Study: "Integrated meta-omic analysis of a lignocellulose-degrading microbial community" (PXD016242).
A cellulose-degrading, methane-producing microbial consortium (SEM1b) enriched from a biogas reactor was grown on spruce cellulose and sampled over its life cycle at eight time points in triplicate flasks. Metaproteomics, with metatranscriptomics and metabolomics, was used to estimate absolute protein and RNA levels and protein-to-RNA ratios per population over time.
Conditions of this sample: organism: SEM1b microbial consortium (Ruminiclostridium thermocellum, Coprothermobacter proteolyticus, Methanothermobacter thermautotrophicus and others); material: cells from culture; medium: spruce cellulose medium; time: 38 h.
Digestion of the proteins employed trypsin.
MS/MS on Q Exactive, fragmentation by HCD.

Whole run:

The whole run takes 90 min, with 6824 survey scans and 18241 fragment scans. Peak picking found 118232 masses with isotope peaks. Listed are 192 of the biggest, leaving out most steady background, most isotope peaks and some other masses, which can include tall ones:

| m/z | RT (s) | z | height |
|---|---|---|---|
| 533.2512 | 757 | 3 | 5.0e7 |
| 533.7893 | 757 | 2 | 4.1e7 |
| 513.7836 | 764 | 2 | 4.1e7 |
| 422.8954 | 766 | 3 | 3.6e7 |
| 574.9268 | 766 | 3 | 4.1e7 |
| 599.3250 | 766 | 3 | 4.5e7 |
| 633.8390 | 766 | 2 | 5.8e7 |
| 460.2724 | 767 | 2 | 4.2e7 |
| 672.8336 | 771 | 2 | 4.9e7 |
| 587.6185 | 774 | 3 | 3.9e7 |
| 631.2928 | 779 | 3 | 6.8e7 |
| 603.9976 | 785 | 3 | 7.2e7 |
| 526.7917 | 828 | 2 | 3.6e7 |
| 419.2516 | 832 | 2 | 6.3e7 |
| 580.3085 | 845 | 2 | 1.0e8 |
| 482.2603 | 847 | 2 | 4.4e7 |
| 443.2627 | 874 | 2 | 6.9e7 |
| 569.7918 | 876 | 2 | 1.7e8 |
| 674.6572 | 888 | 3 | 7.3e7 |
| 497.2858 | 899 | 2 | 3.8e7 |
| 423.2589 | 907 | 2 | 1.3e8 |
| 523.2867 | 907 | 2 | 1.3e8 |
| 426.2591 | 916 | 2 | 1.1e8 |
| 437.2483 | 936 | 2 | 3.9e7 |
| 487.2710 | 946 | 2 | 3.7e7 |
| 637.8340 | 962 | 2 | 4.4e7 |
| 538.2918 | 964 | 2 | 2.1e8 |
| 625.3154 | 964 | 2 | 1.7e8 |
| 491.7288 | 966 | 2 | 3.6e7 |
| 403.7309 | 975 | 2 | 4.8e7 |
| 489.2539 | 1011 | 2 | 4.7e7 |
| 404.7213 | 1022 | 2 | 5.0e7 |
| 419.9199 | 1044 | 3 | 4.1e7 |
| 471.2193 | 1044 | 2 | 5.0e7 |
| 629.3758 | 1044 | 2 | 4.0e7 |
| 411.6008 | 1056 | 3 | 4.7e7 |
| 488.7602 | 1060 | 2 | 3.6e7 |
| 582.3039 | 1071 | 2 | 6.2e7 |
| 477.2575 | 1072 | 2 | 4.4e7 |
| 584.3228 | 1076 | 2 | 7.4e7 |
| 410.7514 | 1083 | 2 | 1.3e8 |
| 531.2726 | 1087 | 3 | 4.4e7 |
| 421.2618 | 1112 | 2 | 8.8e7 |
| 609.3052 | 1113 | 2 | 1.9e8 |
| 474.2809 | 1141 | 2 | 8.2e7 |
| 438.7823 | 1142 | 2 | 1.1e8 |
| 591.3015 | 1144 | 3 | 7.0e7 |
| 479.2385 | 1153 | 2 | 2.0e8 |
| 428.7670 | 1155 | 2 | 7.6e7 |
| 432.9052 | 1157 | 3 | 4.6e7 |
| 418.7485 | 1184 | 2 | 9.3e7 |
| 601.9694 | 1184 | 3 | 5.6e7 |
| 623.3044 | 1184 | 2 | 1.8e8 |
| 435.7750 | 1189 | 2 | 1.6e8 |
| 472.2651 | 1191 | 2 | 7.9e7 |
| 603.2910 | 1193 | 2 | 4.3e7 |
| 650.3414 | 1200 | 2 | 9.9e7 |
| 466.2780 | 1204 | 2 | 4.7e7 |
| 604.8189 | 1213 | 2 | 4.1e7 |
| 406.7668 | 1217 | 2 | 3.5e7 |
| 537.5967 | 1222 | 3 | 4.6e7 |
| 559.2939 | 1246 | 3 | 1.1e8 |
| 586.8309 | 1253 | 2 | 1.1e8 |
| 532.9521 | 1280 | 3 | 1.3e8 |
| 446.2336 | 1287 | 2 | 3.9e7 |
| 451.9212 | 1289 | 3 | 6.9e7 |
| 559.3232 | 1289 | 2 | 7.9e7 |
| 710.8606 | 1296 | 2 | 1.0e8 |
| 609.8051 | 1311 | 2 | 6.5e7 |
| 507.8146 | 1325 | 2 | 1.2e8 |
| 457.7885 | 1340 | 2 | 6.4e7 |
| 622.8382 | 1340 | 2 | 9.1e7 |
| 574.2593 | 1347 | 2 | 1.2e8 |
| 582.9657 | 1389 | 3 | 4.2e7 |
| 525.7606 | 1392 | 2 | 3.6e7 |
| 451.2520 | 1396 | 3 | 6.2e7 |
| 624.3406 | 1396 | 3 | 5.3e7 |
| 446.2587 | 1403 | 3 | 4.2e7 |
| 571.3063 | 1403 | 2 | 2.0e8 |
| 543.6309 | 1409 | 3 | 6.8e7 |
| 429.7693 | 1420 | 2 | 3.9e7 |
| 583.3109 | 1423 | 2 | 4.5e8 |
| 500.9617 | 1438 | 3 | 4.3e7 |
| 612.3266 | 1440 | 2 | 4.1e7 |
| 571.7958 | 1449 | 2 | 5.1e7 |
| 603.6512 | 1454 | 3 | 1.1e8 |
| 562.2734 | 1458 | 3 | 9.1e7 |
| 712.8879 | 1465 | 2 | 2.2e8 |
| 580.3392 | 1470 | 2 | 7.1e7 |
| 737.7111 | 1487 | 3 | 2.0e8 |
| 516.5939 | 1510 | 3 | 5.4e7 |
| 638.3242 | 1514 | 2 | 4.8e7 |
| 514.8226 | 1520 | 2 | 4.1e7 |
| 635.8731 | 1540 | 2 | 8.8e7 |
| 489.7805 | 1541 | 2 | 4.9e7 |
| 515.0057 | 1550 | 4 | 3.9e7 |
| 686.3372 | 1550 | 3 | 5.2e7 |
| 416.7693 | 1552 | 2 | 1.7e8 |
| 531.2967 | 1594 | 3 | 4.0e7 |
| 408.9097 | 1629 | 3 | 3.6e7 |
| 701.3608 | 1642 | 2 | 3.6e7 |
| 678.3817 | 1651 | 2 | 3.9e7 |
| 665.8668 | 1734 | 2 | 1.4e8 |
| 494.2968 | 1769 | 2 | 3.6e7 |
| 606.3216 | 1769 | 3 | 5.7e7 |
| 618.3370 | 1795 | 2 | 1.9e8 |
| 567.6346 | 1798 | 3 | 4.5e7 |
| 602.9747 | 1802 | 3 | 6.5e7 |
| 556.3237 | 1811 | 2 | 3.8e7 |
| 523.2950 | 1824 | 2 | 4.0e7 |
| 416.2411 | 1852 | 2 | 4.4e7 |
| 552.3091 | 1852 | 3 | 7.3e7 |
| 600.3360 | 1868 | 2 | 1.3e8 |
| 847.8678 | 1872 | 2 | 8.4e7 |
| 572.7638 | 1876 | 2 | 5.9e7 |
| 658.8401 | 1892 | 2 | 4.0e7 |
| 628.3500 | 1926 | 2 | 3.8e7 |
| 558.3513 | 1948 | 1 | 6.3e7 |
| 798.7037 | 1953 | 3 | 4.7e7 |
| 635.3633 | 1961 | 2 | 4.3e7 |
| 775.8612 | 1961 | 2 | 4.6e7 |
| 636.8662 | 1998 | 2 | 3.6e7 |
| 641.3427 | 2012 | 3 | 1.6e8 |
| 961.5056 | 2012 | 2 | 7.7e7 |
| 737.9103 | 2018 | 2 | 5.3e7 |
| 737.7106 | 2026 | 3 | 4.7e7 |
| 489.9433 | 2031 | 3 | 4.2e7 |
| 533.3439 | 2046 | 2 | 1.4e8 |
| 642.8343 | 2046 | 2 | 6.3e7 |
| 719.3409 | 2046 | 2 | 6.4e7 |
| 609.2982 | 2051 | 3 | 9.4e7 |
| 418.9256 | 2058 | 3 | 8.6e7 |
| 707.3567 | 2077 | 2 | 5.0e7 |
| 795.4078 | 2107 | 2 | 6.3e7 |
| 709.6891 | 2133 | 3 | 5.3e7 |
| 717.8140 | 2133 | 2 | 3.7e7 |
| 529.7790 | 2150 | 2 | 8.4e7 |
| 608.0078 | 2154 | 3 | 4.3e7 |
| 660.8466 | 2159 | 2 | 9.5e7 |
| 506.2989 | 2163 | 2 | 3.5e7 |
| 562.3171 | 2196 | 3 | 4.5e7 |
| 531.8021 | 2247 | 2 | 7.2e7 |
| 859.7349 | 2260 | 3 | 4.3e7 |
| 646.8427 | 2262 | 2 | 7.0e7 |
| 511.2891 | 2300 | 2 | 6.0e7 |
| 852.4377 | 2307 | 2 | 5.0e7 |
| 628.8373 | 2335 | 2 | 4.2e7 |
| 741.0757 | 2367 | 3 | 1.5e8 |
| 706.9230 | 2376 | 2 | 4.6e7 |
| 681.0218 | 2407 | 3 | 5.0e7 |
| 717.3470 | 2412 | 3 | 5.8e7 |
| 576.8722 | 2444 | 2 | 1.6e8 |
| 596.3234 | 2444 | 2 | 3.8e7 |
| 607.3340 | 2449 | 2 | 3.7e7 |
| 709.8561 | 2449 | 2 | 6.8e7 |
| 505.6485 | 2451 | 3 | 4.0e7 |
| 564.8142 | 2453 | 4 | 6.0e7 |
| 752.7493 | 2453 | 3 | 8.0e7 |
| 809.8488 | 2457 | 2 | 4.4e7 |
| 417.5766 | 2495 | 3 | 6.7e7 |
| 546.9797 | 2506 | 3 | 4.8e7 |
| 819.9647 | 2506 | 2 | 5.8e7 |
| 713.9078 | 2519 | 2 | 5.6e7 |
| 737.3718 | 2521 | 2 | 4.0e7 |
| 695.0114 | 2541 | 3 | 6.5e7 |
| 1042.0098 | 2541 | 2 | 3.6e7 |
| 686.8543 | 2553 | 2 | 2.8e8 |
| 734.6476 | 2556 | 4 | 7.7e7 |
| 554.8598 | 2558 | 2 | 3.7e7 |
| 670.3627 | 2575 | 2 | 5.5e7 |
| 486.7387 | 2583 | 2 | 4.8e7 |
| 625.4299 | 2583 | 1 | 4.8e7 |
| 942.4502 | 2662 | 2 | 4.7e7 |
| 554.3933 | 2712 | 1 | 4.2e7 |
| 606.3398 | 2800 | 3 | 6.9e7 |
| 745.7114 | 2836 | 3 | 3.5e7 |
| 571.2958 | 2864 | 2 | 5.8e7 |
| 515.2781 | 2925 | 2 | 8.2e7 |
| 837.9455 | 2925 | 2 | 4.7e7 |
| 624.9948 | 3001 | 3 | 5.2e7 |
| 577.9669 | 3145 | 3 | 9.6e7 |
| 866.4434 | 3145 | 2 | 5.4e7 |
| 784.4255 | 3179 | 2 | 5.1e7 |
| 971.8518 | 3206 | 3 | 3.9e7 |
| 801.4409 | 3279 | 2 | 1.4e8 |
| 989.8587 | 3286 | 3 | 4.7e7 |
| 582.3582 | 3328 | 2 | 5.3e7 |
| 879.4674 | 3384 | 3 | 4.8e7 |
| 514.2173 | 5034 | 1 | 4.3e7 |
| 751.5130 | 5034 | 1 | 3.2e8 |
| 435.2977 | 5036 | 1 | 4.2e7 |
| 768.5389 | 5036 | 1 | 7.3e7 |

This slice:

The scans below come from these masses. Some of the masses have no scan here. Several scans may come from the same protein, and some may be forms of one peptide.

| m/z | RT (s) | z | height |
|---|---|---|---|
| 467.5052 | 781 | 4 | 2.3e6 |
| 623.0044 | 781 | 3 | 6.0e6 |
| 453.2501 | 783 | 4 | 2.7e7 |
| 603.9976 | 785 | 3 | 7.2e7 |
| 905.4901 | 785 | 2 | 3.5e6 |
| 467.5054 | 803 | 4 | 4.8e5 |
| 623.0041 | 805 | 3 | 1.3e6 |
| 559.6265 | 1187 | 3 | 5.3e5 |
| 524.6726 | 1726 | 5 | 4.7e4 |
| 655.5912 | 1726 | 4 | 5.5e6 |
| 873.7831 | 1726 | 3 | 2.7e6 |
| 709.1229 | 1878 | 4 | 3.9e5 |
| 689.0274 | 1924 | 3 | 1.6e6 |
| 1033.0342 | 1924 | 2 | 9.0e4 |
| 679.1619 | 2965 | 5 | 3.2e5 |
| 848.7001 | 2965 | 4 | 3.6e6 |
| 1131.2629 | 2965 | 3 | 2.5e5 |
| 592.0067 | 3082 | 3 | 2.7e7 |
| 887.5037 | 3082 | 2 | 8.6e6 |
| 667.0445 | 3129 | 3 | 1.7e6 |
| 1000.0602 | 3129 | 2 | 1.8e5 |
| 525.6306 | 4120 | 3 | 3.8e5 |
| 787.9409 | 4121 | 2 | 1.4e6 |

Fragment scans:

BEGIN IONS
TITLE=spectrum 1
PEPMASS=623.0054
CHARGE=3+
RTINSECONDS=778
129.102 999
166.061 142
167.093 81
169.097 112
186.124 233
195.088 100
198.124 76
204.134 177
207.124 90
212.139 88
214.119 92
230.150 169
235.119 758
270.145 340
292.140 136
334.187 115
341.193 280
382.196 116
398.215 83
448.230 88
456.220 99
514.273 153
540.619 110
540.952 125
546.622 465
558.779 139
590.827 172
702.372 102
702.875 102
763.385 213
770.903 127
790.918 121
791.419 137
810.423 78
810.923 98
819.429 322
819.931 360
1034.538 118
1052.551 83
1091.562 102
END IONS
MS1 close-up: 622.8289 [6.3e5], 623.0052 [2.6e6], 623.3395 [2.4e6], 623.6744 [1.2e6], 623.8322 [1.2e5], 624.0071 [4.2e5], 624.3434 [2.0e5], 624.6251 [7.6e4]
Assigned peaks: no assignments
Possible peptides: unidentified

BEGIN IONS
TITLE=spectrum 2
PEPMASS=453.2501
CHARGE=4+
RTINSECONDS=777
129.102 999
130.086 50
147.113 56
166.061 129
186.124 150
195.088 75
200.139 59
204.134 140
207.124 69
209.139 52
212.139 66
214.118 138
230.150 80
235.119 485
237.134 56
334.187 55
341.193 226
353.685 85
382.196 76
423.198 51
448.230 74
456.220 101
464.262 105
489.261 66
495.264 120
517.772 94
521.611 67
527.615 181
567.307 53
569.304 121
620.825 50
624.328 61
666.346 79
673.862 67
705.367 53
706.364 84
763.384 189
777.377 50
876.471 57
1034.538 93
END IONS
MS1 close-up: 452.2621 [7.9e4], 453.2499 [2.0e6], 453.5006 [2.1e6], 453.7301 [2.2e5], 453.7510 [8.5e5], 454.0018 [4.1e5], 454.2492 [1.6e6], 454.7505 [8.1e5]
Assigned peaks: 129.102 -> y1-H2O; 130.086 -> y1-NH3; 147.113 -> y1; 186.124 -> y2-H2O; 195.088 -> int GH; 204.134 -> y2; 207.124 -> int PH-CO; 209.139 -> int HV-CO; 212.139 -> b2-H2O; 214.118 -> int VN; 230.150 -> b2; 235.119 -> int PH; 237.134 -> int HV; 334.187 -> int PHV; 341.193 -> y3; 353.685 -> y6(2+); 382.196 -> y7(2+); 423.198 -> int GHID; 448.230 -> int PHVN; 456.220 -> y4; 464.262 -> b4; 489.261 -> y9(2+); 495.264 -> y14(3+); 517.772 -> y10(2+); 527.615 -> y15(3+); 567.307 -> y11(2+); 569.304 -> y5; 624.328 -> y12(2+); 673.862 -> y13(2+); 706.364 -> y6; 763.384 -> y7; 876.471 -> y8; 1034.538 -> y10
Possible peptides:
#1 TKPHVNVGTIGHIDHGK (99%)

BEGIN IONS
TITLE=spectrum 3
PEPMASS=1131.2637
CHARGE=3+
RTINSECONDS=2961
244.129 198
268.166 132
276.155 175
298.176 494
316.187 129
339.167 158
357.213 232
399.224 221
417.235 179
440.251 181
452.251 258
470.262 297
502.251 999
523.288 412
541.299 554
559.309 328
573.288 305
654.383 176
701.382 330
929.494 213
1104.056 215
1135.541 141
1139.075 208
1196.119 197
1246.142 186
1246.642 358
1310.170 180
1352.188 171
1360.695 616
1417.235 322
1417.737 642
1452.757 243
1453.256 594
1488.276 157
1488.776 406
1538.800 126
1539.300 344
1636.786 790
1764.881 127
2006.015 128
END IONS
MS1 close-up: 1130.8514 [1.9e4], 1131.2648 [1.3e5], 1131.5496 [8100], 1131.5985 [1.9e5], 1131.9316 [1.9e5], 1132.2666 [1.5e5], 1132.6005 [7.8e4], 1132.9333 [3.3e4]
Assigned peaks: 244.129 -> int DK; 276.155 -> y2; 298.176 -> b3-H2O; 316.187 -> b3; 357.213 -> int IDK; 399.224 -> b4-H2O; 417.235 -> b4; 470.262 -> b5-H2O; 502.251 -> y4; 541.299 -> b6-H2O; 559.309 -> b6; 573.288 -> y5; 654.383 -> b7-H2O; 701.382 -> y6; 929.494 -> y8; 1139.075 -> y21(2+); 1246.142 -> y23(2+); 1246.642 -> y23(2+) M+1; 1310.170 -> y24(2+); 1352.188 -> y25-NH3(2+); 1360.695 -> y25(2+); 1417.235 -> y26(2+); 1417.737 -> y26(2+) M+1; 1452.757 -> y27(2+); 1453.256 -> y27(2+) M+1; 1488.276 -> y28(2+); 1488.776 -> y28(2+) M+1; 1538.800 -> y29(2+); 1539.300 -> y29(2+) M+1; 1636.786 -> y14; 1764.881 -> y15; 2006.015 -> y18
Possible peptides:
#1 TTLTAAITQTLAAEGLAKPQGYFDIDKAPEEK (99%)

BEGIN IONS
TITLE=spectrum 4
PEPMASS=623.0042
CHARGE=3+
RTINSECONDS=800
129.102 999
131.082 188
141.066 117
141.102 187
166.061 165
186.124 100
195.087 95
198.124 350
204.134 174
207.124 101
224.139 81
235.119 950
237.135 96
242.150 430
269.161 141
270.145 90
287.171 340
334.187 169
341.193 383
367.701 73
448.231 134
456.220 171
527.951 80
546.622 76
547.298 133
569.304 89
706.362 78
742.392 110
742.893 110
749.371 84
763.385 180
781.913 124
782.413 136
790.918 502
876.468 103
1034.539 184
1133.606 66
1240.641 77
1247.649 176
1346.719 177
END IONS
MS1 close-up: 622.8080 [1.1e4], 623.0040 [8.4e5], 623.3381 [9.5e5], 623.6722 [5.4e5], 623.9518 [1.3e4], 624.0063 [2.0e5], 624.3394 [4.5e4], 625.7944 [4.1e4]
Assigned peaks: 129.102 -> y1-H2O; 186.124 -> y2-H2O; 195.087 -> int GH; 204.134 -> y2; 207.124 -> int PH-CO; 235.119 -> int PH; 237.135 -> int HV; 269.161 -> b2-H2O; 270.145 -> b2-NH3; 287.171 -> b2; 334.187 -> int PHV; 341.193 -> y3; 367.701 -> b6(2+); 448.231 -> int PHVN; 456.220 -> y4; 547.298 -> int PHVNV; 569.304 -> y5; 706.362 -> y6; 742.392 -> y14(2+); 742.893 -> y14(2+) M+1; 763.385 -> y7; 781.913 -> y15-H2O(2+); 782.413 -> y15-H2O(2+) M+1; 790.918 -> y15(2+); 876.468 -> y8; 1034.539 -> y10; 1133.606 -> y11; 1247.649 -> y12; 1346.719 -> y13
Possible peptides:
#1 TK[Carbamidomethyl]PHVNVGTIGHIDHGK (35%)
#2 [Carbamidomethyl]-TKPHVNVGTIGHIDHGK (35%)
#3 other (30%)
The site of the modification is ambiguous.

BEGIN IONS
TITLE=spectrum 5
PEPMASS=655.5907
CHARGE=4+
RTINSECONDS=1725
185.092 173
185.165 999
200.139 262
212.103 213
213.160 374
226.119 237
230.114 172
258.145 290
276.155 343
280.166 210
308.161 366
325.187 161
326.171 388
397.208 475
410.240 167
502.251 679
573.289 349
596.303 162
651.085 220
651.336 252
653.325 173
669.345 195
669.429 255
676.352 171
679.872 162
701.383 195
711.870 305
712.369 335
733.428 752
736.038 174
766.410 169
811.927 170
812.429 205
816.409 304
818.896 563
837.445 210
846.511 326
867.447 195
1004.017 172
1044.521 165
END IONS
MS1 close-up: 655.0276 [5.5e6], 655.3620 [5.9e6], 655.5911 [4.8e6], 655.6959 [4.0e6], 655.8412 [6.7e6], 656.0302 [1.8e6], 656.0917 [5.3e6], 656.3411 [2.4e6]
Against scan 3, this peptide measures about 772.44 Da lighter. The peaks in common include scan 3's y2, y4, y5 and y6.
Assigned peaks: 200.139 -> int AK; 212.103 -> b2-H2O; 226.119 -> int PQ; 230.114 -> b2; 258.145 -> y2-H2O; 276.155 -> y2; 325.187 -> b3-H2O; 326.171 -> b3-NH3; 397.208 -> b4-NH3; 502.251 -> y4; 573.289 -> y5; 596.303 -> y10(2+); 651.085 -> precursor-H2O(4+); 651.336 -> precursor-NH3(4+); 653.325 -> b7-H2O; 669.345 -> y18(3+); 701.383 -> y6; 736.038 -> y20(3+); 766.410 -> b8-H2O; 816.409 -> y7; 818.896 -> y14(2+); 837.445 -> b9-H2O; 1044.521 -> y9
Possible peptides:
#1 QTLAAEGLAKPQGYFDIDKAPEEK (99%)

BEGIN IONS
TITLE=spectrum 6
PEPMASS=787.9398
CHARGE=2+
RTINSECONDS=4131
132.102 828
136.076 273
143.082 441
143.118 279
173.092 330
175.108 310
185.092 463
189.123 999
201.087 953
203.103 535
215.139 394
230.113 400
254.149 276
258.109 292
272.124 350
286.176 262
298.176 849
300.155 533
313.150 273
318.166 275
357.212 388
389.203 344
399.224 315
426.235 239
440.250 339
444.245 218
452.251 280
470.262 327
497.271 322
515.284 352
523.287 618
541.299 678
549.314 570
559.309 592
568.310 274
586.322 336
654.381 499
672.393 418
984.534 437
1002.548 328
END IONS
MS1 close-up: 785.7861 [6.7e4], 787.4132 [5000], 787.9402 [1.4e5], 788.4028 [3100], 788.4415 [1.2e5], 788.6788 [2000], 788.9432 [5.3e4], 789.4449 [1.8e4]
Assigned peaks: 132.102 -> y1; 143.082 -> int AA; 173.092 -> int TA; 175.108 -> a2; 185.092 -> b2-H2O; 189.123 -> y2; 201.087 -> int AE; 203.103 -> b2; 215.139 -> int TL; 230.113 -> int TQ; 258.109 -> int AEG; 272.124 -> int AAE; 286.176 -> int LTA; 298.176 -> b3-H2O; 300.155 -> y3-H2O; 318.166 -> y3; 357.212 -> int LTAA; 389.203 -> y4; 399.224 -> b4-H2O; 444.245 -> int ITQT; 470.262 -> b5-H2O; 541.299 -> b6-H2O; 559.309 -> b6; 654.381 -> b7-H2O; 672.393 -> b7; 984.534 -> b10-H2O; 1002.548 -> b10
Possible peptides:
#1 TTLTAAITQTLAAEGL (99%)

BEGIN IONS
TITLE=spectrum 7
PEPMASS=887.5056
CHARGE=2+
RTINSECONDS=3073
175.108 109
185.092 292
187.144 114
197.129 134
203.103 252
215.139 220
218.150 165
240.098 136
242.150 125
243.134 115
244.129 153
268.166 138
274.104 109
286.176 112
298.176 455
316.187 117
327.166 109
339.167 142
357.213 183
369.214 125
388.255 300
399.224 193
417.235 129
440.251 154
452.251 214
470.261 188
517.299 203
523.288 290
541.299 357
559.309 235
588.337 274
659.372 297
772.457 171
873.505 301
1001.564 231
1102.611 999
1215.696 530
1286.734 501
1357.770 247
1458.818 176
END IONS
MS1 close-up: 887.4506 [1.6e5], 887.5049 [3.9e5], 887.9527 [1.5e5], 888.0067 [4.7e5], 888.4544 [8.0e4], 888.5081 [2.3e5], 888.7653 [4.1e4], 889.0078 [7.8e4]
Relative to scan 6, the neutral mass is about 199.13 Da heavier. The peaks in common include that scan's b2 and b6. Shifted by that mass: that scan's y2 to 388.255 (y4 here), y3 to 517.299 (y5 here), y4 to 588.337 (y6 here).
Assigned peaks: 175.108 -> a2; 185.092 -> b2-H2O; 187.144 -> int TL-CO; 197.129 -> int TL-H2O; 203.103 -> b2; 215.139 -> int TL; 218.150 -> y2; 242.150 -> int GLA; 244.129 -> int TAA; 268.166 -> int LTA-H2O; 286.176 -> int LTA; 298.176 -> b3-H2O; 316.187 -> b3; 357.213 -> int LTAA; 388.255 -> y4; 399.224 -> b4-H2O; 417.235 -> b4; 470.261 -> b5-H2O; 517.299 -> y5; 541.299 -> b6-H2O; 559.309 -> b6; 588.337 -> y6; 659.372 -> y7; 772.457 -> y8; 873.505 -> y9; 1001.564 -> y10; 1102.611 -> y11; 1215.696 -> y12; 1286.734 -> y13; 1357.770 -> y14; 1458.818 -> y15
Possible peptides:
#1 TTLTAAITQTLAAEGLAK (99%)

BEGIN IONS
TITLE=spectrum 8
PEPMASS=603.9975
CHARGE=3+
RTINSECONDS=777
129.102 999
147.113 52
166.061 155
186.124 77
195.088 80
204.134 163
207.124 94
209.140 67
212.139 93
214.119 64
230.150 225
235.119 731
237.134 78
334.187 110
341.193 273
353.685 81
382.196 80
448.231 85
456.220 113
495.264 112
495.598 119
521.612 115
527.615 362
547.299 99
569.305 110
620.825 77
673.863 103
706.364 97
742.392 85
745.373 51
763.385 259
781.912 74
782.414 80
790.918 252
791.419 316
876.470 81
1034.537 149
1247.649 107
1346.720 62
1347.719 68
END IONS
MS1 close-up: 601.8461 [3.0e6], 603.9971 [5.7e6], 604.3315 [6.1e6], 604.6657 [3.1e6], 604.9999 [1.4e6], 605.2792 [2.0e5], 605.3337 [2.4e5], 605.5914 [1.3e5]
Same neutral mass as scan 2, at another charge and at about the same time. Shared peaks include scan 2's y6(2+), y7, y7(2+), y8, y10, y13(2+), y14(3+) and y15(3+).
Assigned peaks: 129.102 -> y1-H2O; 147.113 -> y1; 186.124 -> y2-H2O; 195.088 -> int GH; 204.134 -> y2; 207.124 -> int PH-CO; 209.140 -> int HV-CO; 212.139 -> b2-H2O; 214.119 -> int VN; 230.150 -> b2; 235.119 -> int PH; 237.134 -> int HV; 334.187 -> int PHV; 341.193 -> y3; 353.685 -> y6(2+); 382.196 -> y7(2+); 448.231 -> int PHVN; 456.220 -> y4; 495.264 -> y14(3+); 495.598 -> y14(3+) M+1; 527.615 -> y15(3+); 547.299 -> int PHVNV; 569.305 -> y5; 673.863 -> y13(2+); 706.364 -> y6; 742.392 -> y14(2+); 745.373 -> y7-H2O; 763.385 -> y7; 781.912 -> y15-H2O(2+); 782.414 -> y15-H2O(2+) M+1; 790.918 -> y15(2+); 791.419 -> y15(2+) M+1; 876.470 -> y8; 1034.537 -> y10; 1247.649 -> y12; 1346.720 -> y13; 1347.719 -> y13 M+1
Possible peptides:
#1 TKPHVNVGTIGHIDHGK (99%)

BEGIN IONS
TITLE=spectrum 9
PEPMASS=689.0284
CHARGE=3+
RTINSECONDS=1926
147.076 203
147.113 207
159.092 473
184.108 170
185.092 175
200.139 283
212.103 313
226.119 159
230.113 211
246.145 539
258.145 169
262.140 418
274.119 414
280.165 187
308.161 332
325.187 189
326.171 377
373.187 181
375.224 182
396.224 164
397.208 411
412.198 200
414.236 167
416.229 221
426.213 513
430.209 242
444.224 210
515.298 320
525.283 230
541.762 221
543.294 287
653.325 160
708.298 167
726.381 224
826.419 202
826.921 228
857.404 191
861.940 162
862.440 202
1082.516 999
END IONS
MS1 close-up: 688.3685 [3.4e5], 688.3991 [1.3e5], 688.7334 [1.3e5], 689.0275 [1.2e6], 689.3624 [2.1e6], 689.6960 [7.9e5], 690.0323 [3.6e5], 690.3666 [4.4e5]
Against scan 5, this peptide measures about 554.27 Da lighter. The peaks in common include scan 5's b2. Moved by the same mass, divided by the ion's charge: scan 5's y6 to 147.113 (y1 here), y7 to 262.140 (y2 here), y14(2+) to 541.762 (y9(2+) here).
Assigned peaks: 147.113 -> y1; 200.139 -> int AK; 212.103 -> b2-H2O; 226.119 -> int PQ; 230.113 -> b2; 262.140 -> y2; 325.187 -> b3-H2O; 326.171 -> b3-NH3; 375.224 -> y3; 396.224 -> b4-H2O; 397.208 -> b4-NH3; 414.236 -> b4; 541.762 -> y9(2+); 653.325 -> b7-H2O; 708.298 -> int PQGYFD; 726.381 -> y13(2+); 826.419 -> y15(2+); 826.921 -> y15(2+) M+1; 857.404 -> y7; 861.940 -> y16(2+); 862.440 -> y16(2+) M+1; 1082.516 -> y9
Possible peptides:
#1 QTLAAEGLAKPQGYFDIDK (99%)

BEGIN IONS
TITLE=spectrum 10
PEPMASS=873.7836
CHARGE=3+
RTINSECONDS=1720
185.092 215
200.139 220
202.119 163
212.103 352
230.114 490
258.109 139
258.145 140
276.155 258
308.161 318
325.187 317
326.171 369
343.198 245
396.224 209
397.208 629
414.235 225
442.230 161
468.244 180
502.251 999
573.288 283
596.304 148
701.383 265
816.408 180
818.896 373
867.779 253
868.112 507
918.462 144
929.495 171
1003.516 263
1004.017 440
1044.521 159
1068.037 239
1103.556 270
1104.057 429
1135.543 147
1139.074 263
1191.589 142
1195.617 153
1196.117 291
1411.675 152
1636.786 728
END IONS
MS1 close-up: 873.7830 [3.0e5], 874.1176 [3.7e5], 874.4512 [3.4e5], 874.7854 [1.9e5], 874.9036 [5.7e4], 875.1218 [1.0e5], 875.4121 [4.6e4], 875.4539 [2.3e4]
The same neutral mass as scan 5, in a different charge state and at about the same time. Recurring here: scan 5's y2, y4, y5, y6, y7, y9, y10(2+) and y14(2+).
Assigned peaks: 200.139 -> int AK; 202.119 -> a2; 212.103 -> b2-H2O; 230.114 -> b2; 258.109 -> int AEG; 258.145 -> y2-H2O; 276.155 -> y2; 325.187 -> b3-H2O; 326.171 -> b3-NH3; 343.198 -> b3; 396.224 -> b4-H2O; 397.208 -> b4-NH3; 414.235 -> b4; 468.244 -> b5-NH3; 502.251 -> y4; 573.288 -> y5; 596.304 -> y10(2+); 701.383 -> y6; 816.408 -> y7; 818.896 -> y14(2+); 867.779 -> precursor-H2O(3+); 868.112 -> precursor-NH3(3+); 918.462 -> y16(2+); 929.495 -> y8; 1003.516 -> y18(2+); 1004.017 -> y18(2+) M+1; 1044.521 -> y9; 1068.037 -> y19(2+); 1103.556 -> y20(2+); 1104.057 -> y20(2+) M+1; 1139.074 -> y21(2+); 1191.589 -> y10; 1195.617 -> y22(2+); 1196.117 -> y22(2+) M+1; 1411.675 -> y12; 1636.786 -> y14
Possible peptides:
#1 QTLAAEGLAKPQGYFDIDKAPEEK (99%)

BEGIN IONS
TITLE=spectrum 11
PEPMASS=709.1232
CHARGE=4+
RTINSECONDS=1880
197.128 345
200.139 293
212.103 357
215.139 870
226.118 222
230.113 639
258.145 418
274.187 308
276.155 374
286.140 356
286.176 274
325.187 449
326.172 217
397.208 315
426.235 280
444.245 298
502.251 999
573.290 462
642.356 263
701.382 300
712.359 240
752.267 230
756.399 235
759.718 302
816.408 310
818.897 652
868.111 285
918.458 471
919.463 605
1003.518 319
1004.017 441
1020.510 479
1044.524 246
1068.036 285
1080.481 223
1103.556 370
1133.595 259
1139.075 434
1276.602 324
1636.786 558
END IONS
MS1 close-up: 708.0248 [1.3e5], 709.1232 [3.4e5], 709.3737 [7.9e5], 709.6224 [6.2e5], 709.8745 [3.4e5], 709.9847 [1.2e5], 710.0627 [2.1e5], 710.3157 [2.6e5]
Relative to scan 5, this peptide measures about 214.13 Da heavier. The peaks in common include that scan's y2, y4, y5, y6, y7, y9 and y14(2+). Shifted by that mass: scan 5's b2 to 444.245 (b4 here).
Assigned peaks: 197.128 -> b2-H2O; 200.139 -> int AK; 212.103 -> int TQ-H2O; 215.139 -> b2; 226.118 -> int PQ; 230.113 -> int TQ; 258.145 -> y2-H2O; 276.155 -> y2; 286.176 -> int TLA; 325.187 -> b3-H2O; 326.172 -> b3-NH3; 426.235 -> b4-H2O; 444.245 -> b4; 502.251 -> y4; 573.290 -> y5; 701.382 -> y6; 712.359 -> y19(3+); 759.718 -> y21(3+); 816.408 -> y7; 818.897 -> y14(2+); 918.458 -> y16(2+); 1003.518 -> y18(2+); 1004.017 -> y18(2+) M+1; 1044.524 -> y9; 1068.036 -> y19(2+); 1103.556 -> y20(2+); 1139.075 -> y21(2+); 1636.786 -> y14
Possible peptides:
#1 ITQTLAAEGLAKPQGYFDIDKAPEEK (99%)

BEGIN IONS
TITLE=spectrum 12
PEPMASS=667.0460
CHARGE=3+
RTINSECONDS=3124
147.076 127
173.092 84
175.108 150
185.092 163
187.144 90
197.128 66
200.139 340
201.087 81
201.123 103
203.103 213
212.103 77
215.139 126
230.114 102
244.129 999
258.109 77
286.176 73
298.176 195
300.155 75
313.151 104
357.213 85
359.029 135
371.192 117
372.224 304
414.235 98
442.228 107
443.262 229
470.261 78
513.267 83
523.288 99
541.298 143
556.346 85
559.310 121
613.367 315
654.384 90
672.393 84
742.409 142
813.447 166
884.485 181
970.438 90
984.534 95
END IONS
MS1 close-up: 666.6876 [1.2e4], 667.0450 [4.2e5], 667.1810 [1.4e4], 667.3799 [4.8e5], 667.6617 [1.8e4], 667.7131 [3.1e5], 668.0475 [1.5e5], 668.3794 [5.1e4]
Relative to scan 7, the neutral mass is about 225.12 Da heavier. Recurring here: scan 7's b2 and b6. Shifted by that mass: that scan's y2 to 443.262 (y4 here), y4 to 613.367 (y6 here), y5 to 742.409 (y7 here), y6 to 813.447 (y8 here), y7 to 884.485 (y9 here).
Assigned peaks: 147.076 -> y1; 173.092 -> int TA; 175.108 -> a2; 185.092 -> b2-H2O; 187.144 -> int TL-CO; 197.128 -> int TL-H2O; 200.139 -> int AK; 201.087 -> int AE; 203.103 -> b2; 212.103 -> int TQ-H2O; 215.139 -> int TL; 230.114 -> int TQ; 244.129 -> y2; 258.109 -> int AEG; 286.176 -> int LTA; 298.176 -> b3-H2O; 300.155 -> int EGL; 357.213 -> int LTAA; 371.192 -> int AEGL; 372.224 -> y3; 414.235 -> int AITQ; 443.262 -> y4; 470.261 -> b5-H2O; 541.298 -> b6-H2O; 556.346 -> y5; 559.310 -> b6; 613.367 -> y6; 654.384 -> b7-H2O; 672.393 -> b7; 742.409 -> y7; 813.447 -> y8; 884.485 -> y9; 984.534 -> b10-H2O
Possible peptides:
#1 TTLTAAITQTLAAEGLAKPQ (99%)

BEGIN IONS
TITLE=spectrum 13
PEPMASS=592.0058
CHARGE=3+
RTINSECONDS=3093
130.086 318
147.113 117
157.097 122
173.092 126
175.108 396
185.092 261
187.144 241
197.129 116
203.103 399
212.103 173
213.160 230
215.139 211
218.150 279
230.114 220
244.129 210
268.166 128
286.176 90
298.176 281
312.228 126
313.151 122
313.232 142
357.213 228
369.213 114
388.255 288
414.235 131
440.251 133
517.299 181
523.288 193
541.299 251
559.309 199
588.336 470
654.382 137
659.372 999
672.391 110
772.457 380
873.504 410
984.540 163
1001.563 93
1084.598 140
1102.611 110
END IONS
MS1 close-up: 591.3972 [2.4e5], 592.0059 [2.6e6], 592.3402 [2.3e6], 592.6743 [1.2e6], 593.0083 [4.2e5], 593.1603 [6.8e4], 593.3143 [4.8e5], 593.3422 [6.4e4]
Same neutral mass as scan 7, in a different charge state and at about the same time. Shared peaks include that scan's y4, y5, y6, y7, y8, y9, y10 and y11.
Assigned peaks: 130.086 -> y1-NH3; 147.113 -> y1; 173.092 -> int TA; 175.108 -> a2; 185.092 -> b2-H2O; 187.144 -> int TL-CO; 197.129 -> int TL-H2O; 203.103 -> b2; 212.103 -> int TQ-H2O; 215.139 -> int TL; 218.150 -> y2; 230.114 -> int TQ; 244.129 -> int TAA; 268.166 -> int LTA-H2O; 286.176 -> int LTA; 298.176 -> b3-H2O; 357.213 -> int LTAA; 388.255 -> y4; 414.235 -> int AITQ; 517.299 -> y5; 541.299 -> b6-H2O; 559.309 -> b6; 588.336 -> y6; 654.382 -> b7-H2O; 659.372 -> y7; 672.391 -> b7; 772.457 -> y8; 873.504 -> y9; 984.540 -> b10-H2O; 1001.563 -> y10; 1084.598 -> y11-H2O; 1102.611 -> y11
Possible peptides:
#1 TTLTAAITQTLAAEGLAK (99%)

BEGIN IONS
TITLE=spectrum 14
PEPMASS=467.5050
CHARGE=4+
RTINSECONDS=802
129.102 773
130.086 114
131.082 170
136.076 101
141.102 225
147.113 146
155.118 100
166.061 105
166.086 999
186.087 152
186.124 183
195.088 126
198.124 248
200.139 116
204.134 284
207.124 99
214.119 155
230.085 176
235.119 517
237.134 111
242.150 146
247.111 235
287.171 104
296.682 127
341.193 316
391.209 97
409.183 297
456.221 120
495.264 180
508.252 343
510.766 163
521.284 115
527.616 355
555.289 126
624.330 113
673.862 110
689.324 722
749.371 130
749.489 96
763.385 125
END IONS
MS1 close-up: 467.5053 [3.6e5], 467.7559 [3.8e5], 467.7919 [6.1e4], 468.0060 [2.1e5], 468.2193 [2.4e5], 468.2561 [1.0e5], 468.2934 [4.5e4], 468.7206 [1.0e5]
Assigned peaks: 129.102 -> y1-H2O; 130.086 -> y1-NH3; 147.113 -> y1; 186.124 -> y2-H2O; 204.134 -> y2; 287.171 -> b2; 341.193 -> y3; 456.221 -> y4; 495.264 -> y14(3+); 521.284 -> b4; 527.616 -> y15(3+); 555.289 -> b15(3+); 624.330 -> y12(2+); 673.862 -> y13(2+); 763.385 -> y7
Possible peptides:
#1 TK[Carbamidomethyl]PHVNVGTIGHIDHGK (35%)
#2 [Carbamidomethyl]-TKPHVNVGTIGHIDHGK (30%)
#3 TKPH[Carbamidomethyl]VNVGTIGHIDHGK (5%)
#4 other (30%)
The site of the modification is ambiguous.

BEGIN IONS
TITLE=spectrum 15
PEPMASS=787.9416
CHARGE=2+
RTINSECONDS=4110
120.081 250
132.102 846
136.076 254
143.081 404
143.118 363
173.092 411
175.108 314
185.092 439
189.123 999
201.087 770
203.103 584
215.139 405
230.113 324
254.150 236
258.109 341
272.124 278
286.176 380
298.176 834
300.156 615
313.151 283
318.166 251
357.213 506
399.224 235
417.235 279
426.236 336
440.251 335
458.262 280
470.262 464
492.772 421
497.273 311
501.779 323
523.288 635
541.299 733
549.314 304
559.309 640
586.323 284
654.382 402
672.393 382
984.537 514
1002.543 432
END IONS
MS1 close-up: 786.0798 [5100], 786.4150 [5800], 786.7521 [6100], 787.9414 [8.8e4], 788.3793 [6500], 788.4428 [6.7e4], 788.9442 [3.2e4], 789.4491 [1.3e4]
Same precursor as scan 6 and at about the same time. Shared peaks include that scan's b2, b6, b7, b10, y1, y2 and y3.
Assigned peaks: 132.102 -> y1; 143.081 -> int AA; 173.092 -> int TA; 175.108 -> a2; 185.092 -> b2-H2O; 189.123 -> y2; 201.087 -> int AE; 203.103 -> b2; 215.139 -> int TL; 230.113 -> int TQ; 258.109 -> int AEG; 272.124 -> int AAE; 286.176 -> int LTA; 298.176 -> b3-H2O; 300.156 -> y3-H2O; 318.166 -> y3; 357.213 -> int LTAA; 399.224 -> b4-H2O; 417.235 -> b4; 470.262 -> b5-H2O; 541.299 -> b6-H2O; 559.309 -> b6; 654.382 -> b7-H2O; 672.393 -> b7; 984.537 -> b10-H2O; 1002.543 -> b10
Possible peptides:
#1 TTLTAAITQTLAAEGL (99%)

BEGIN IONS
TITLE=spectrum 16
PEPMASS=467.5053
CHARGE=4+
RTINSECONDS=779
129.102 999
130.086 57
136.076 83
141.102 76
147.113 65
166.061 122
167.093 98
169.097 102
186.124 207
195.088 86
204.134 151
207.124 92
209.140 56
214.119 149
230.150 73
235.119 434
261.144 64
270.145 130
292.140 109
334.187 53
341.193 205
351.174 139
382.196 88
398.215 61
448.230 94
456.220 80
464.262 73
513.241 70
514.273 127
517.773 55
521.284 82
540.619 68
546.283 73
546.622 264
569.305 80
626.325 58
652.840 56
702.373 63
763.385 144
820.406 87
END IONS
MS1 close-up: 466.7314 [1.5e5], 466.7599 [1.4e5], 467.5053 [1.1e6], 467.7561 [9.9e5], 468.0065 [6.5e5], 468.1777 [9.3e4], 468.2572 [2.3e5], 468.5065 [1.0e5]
Assigned peaks: no assignments
Possible peptides: unidentified

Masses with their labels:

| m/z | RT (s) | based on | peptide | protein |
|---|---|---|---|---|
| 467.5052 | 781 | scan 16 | no label | - |
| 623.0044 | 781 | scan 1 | no label | - |
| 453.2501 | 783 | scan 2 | TKPHVNVGTIGHIDHGK | tuf |
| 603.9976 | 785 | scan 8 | TKPHVNVGTIGHIDHGK | tuf |
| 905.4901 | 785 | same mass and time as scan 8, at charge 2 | TKPHVNVGTIGHIDHGK | tuf |
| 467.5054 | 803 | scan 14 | TK[Carbamidomethyl]PHVNVGTIGHIDHGK (only a guess) | tuf, if the peptide is right |
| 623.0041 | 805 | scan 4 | TK[Carbamidomethyl]PHVNVGTIGHIDHGK (only a guess) | tuf, if the peptide is right |
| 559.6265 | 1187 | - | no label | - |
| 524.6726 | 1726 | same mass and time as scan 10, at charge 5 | QTLAAEGLAKPQGYFDIDKAPEEK | tuf |
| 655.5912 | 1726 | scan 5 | QTLAAEGLAKPQGYFDIDKAPEEK | tuf |
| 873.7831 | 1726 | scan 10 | QTLAAEGLAKPQGYFDIDKAPEEK | tuf |
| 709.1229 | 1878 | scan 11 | ITQTLAAEGLAKPQGYFDIDKAPEEK | tuf |
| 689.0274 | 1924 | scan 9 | QTLAAEGLAKPQGYFDIDK | tuf |
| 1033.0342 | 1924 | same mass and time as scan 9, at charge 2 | QTLAAEGLAKPQGYFDIDK | tuf |
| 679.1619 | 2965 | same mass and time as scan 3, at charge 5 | TTLTAAITQTLAAEGLAKPQGYFDIDKAPEEK | tuf |
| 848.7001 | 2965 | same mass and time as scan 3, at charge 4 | TTLTAAITQTLAAEGLAKPQGYFDIDKAPEEK | tuf |
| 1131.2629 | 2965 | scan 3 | TTLTAAITQTLAAEGLAKPQGYFDIDKAPEEK | tuf |
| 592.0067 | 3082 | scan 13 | TTLTAAITQTLAAEGLAK | tuf |
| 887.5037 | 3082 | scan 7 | TTLTAAITQTLAAEGLAK | tuf |
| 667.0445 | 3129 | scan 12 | TTLTAAITQTLAAEGLAKPQ | tuf |
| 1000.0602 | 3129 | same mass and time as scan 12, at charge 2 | TTLTAAITQTLAAEGLAKPQ | tuf |
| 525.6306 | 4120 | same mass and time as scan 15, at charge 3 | TTLTAAITQTLAAEGL | tuf |
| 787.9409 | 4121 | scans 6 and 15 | TTLTAAITQTLAAEGL | tuf |

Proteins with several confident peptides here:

- Scans 2, 3, 5, 6, 7, 8, 9, 10, 11, 12, 13 and 15: 8 peptides of Elongation factor Tu (tuf, B5Y989, Coprothermobacter proteolyticus). These scans cover residues 9-57 of its 405 residues. Scans 4 and 14 may belong here too.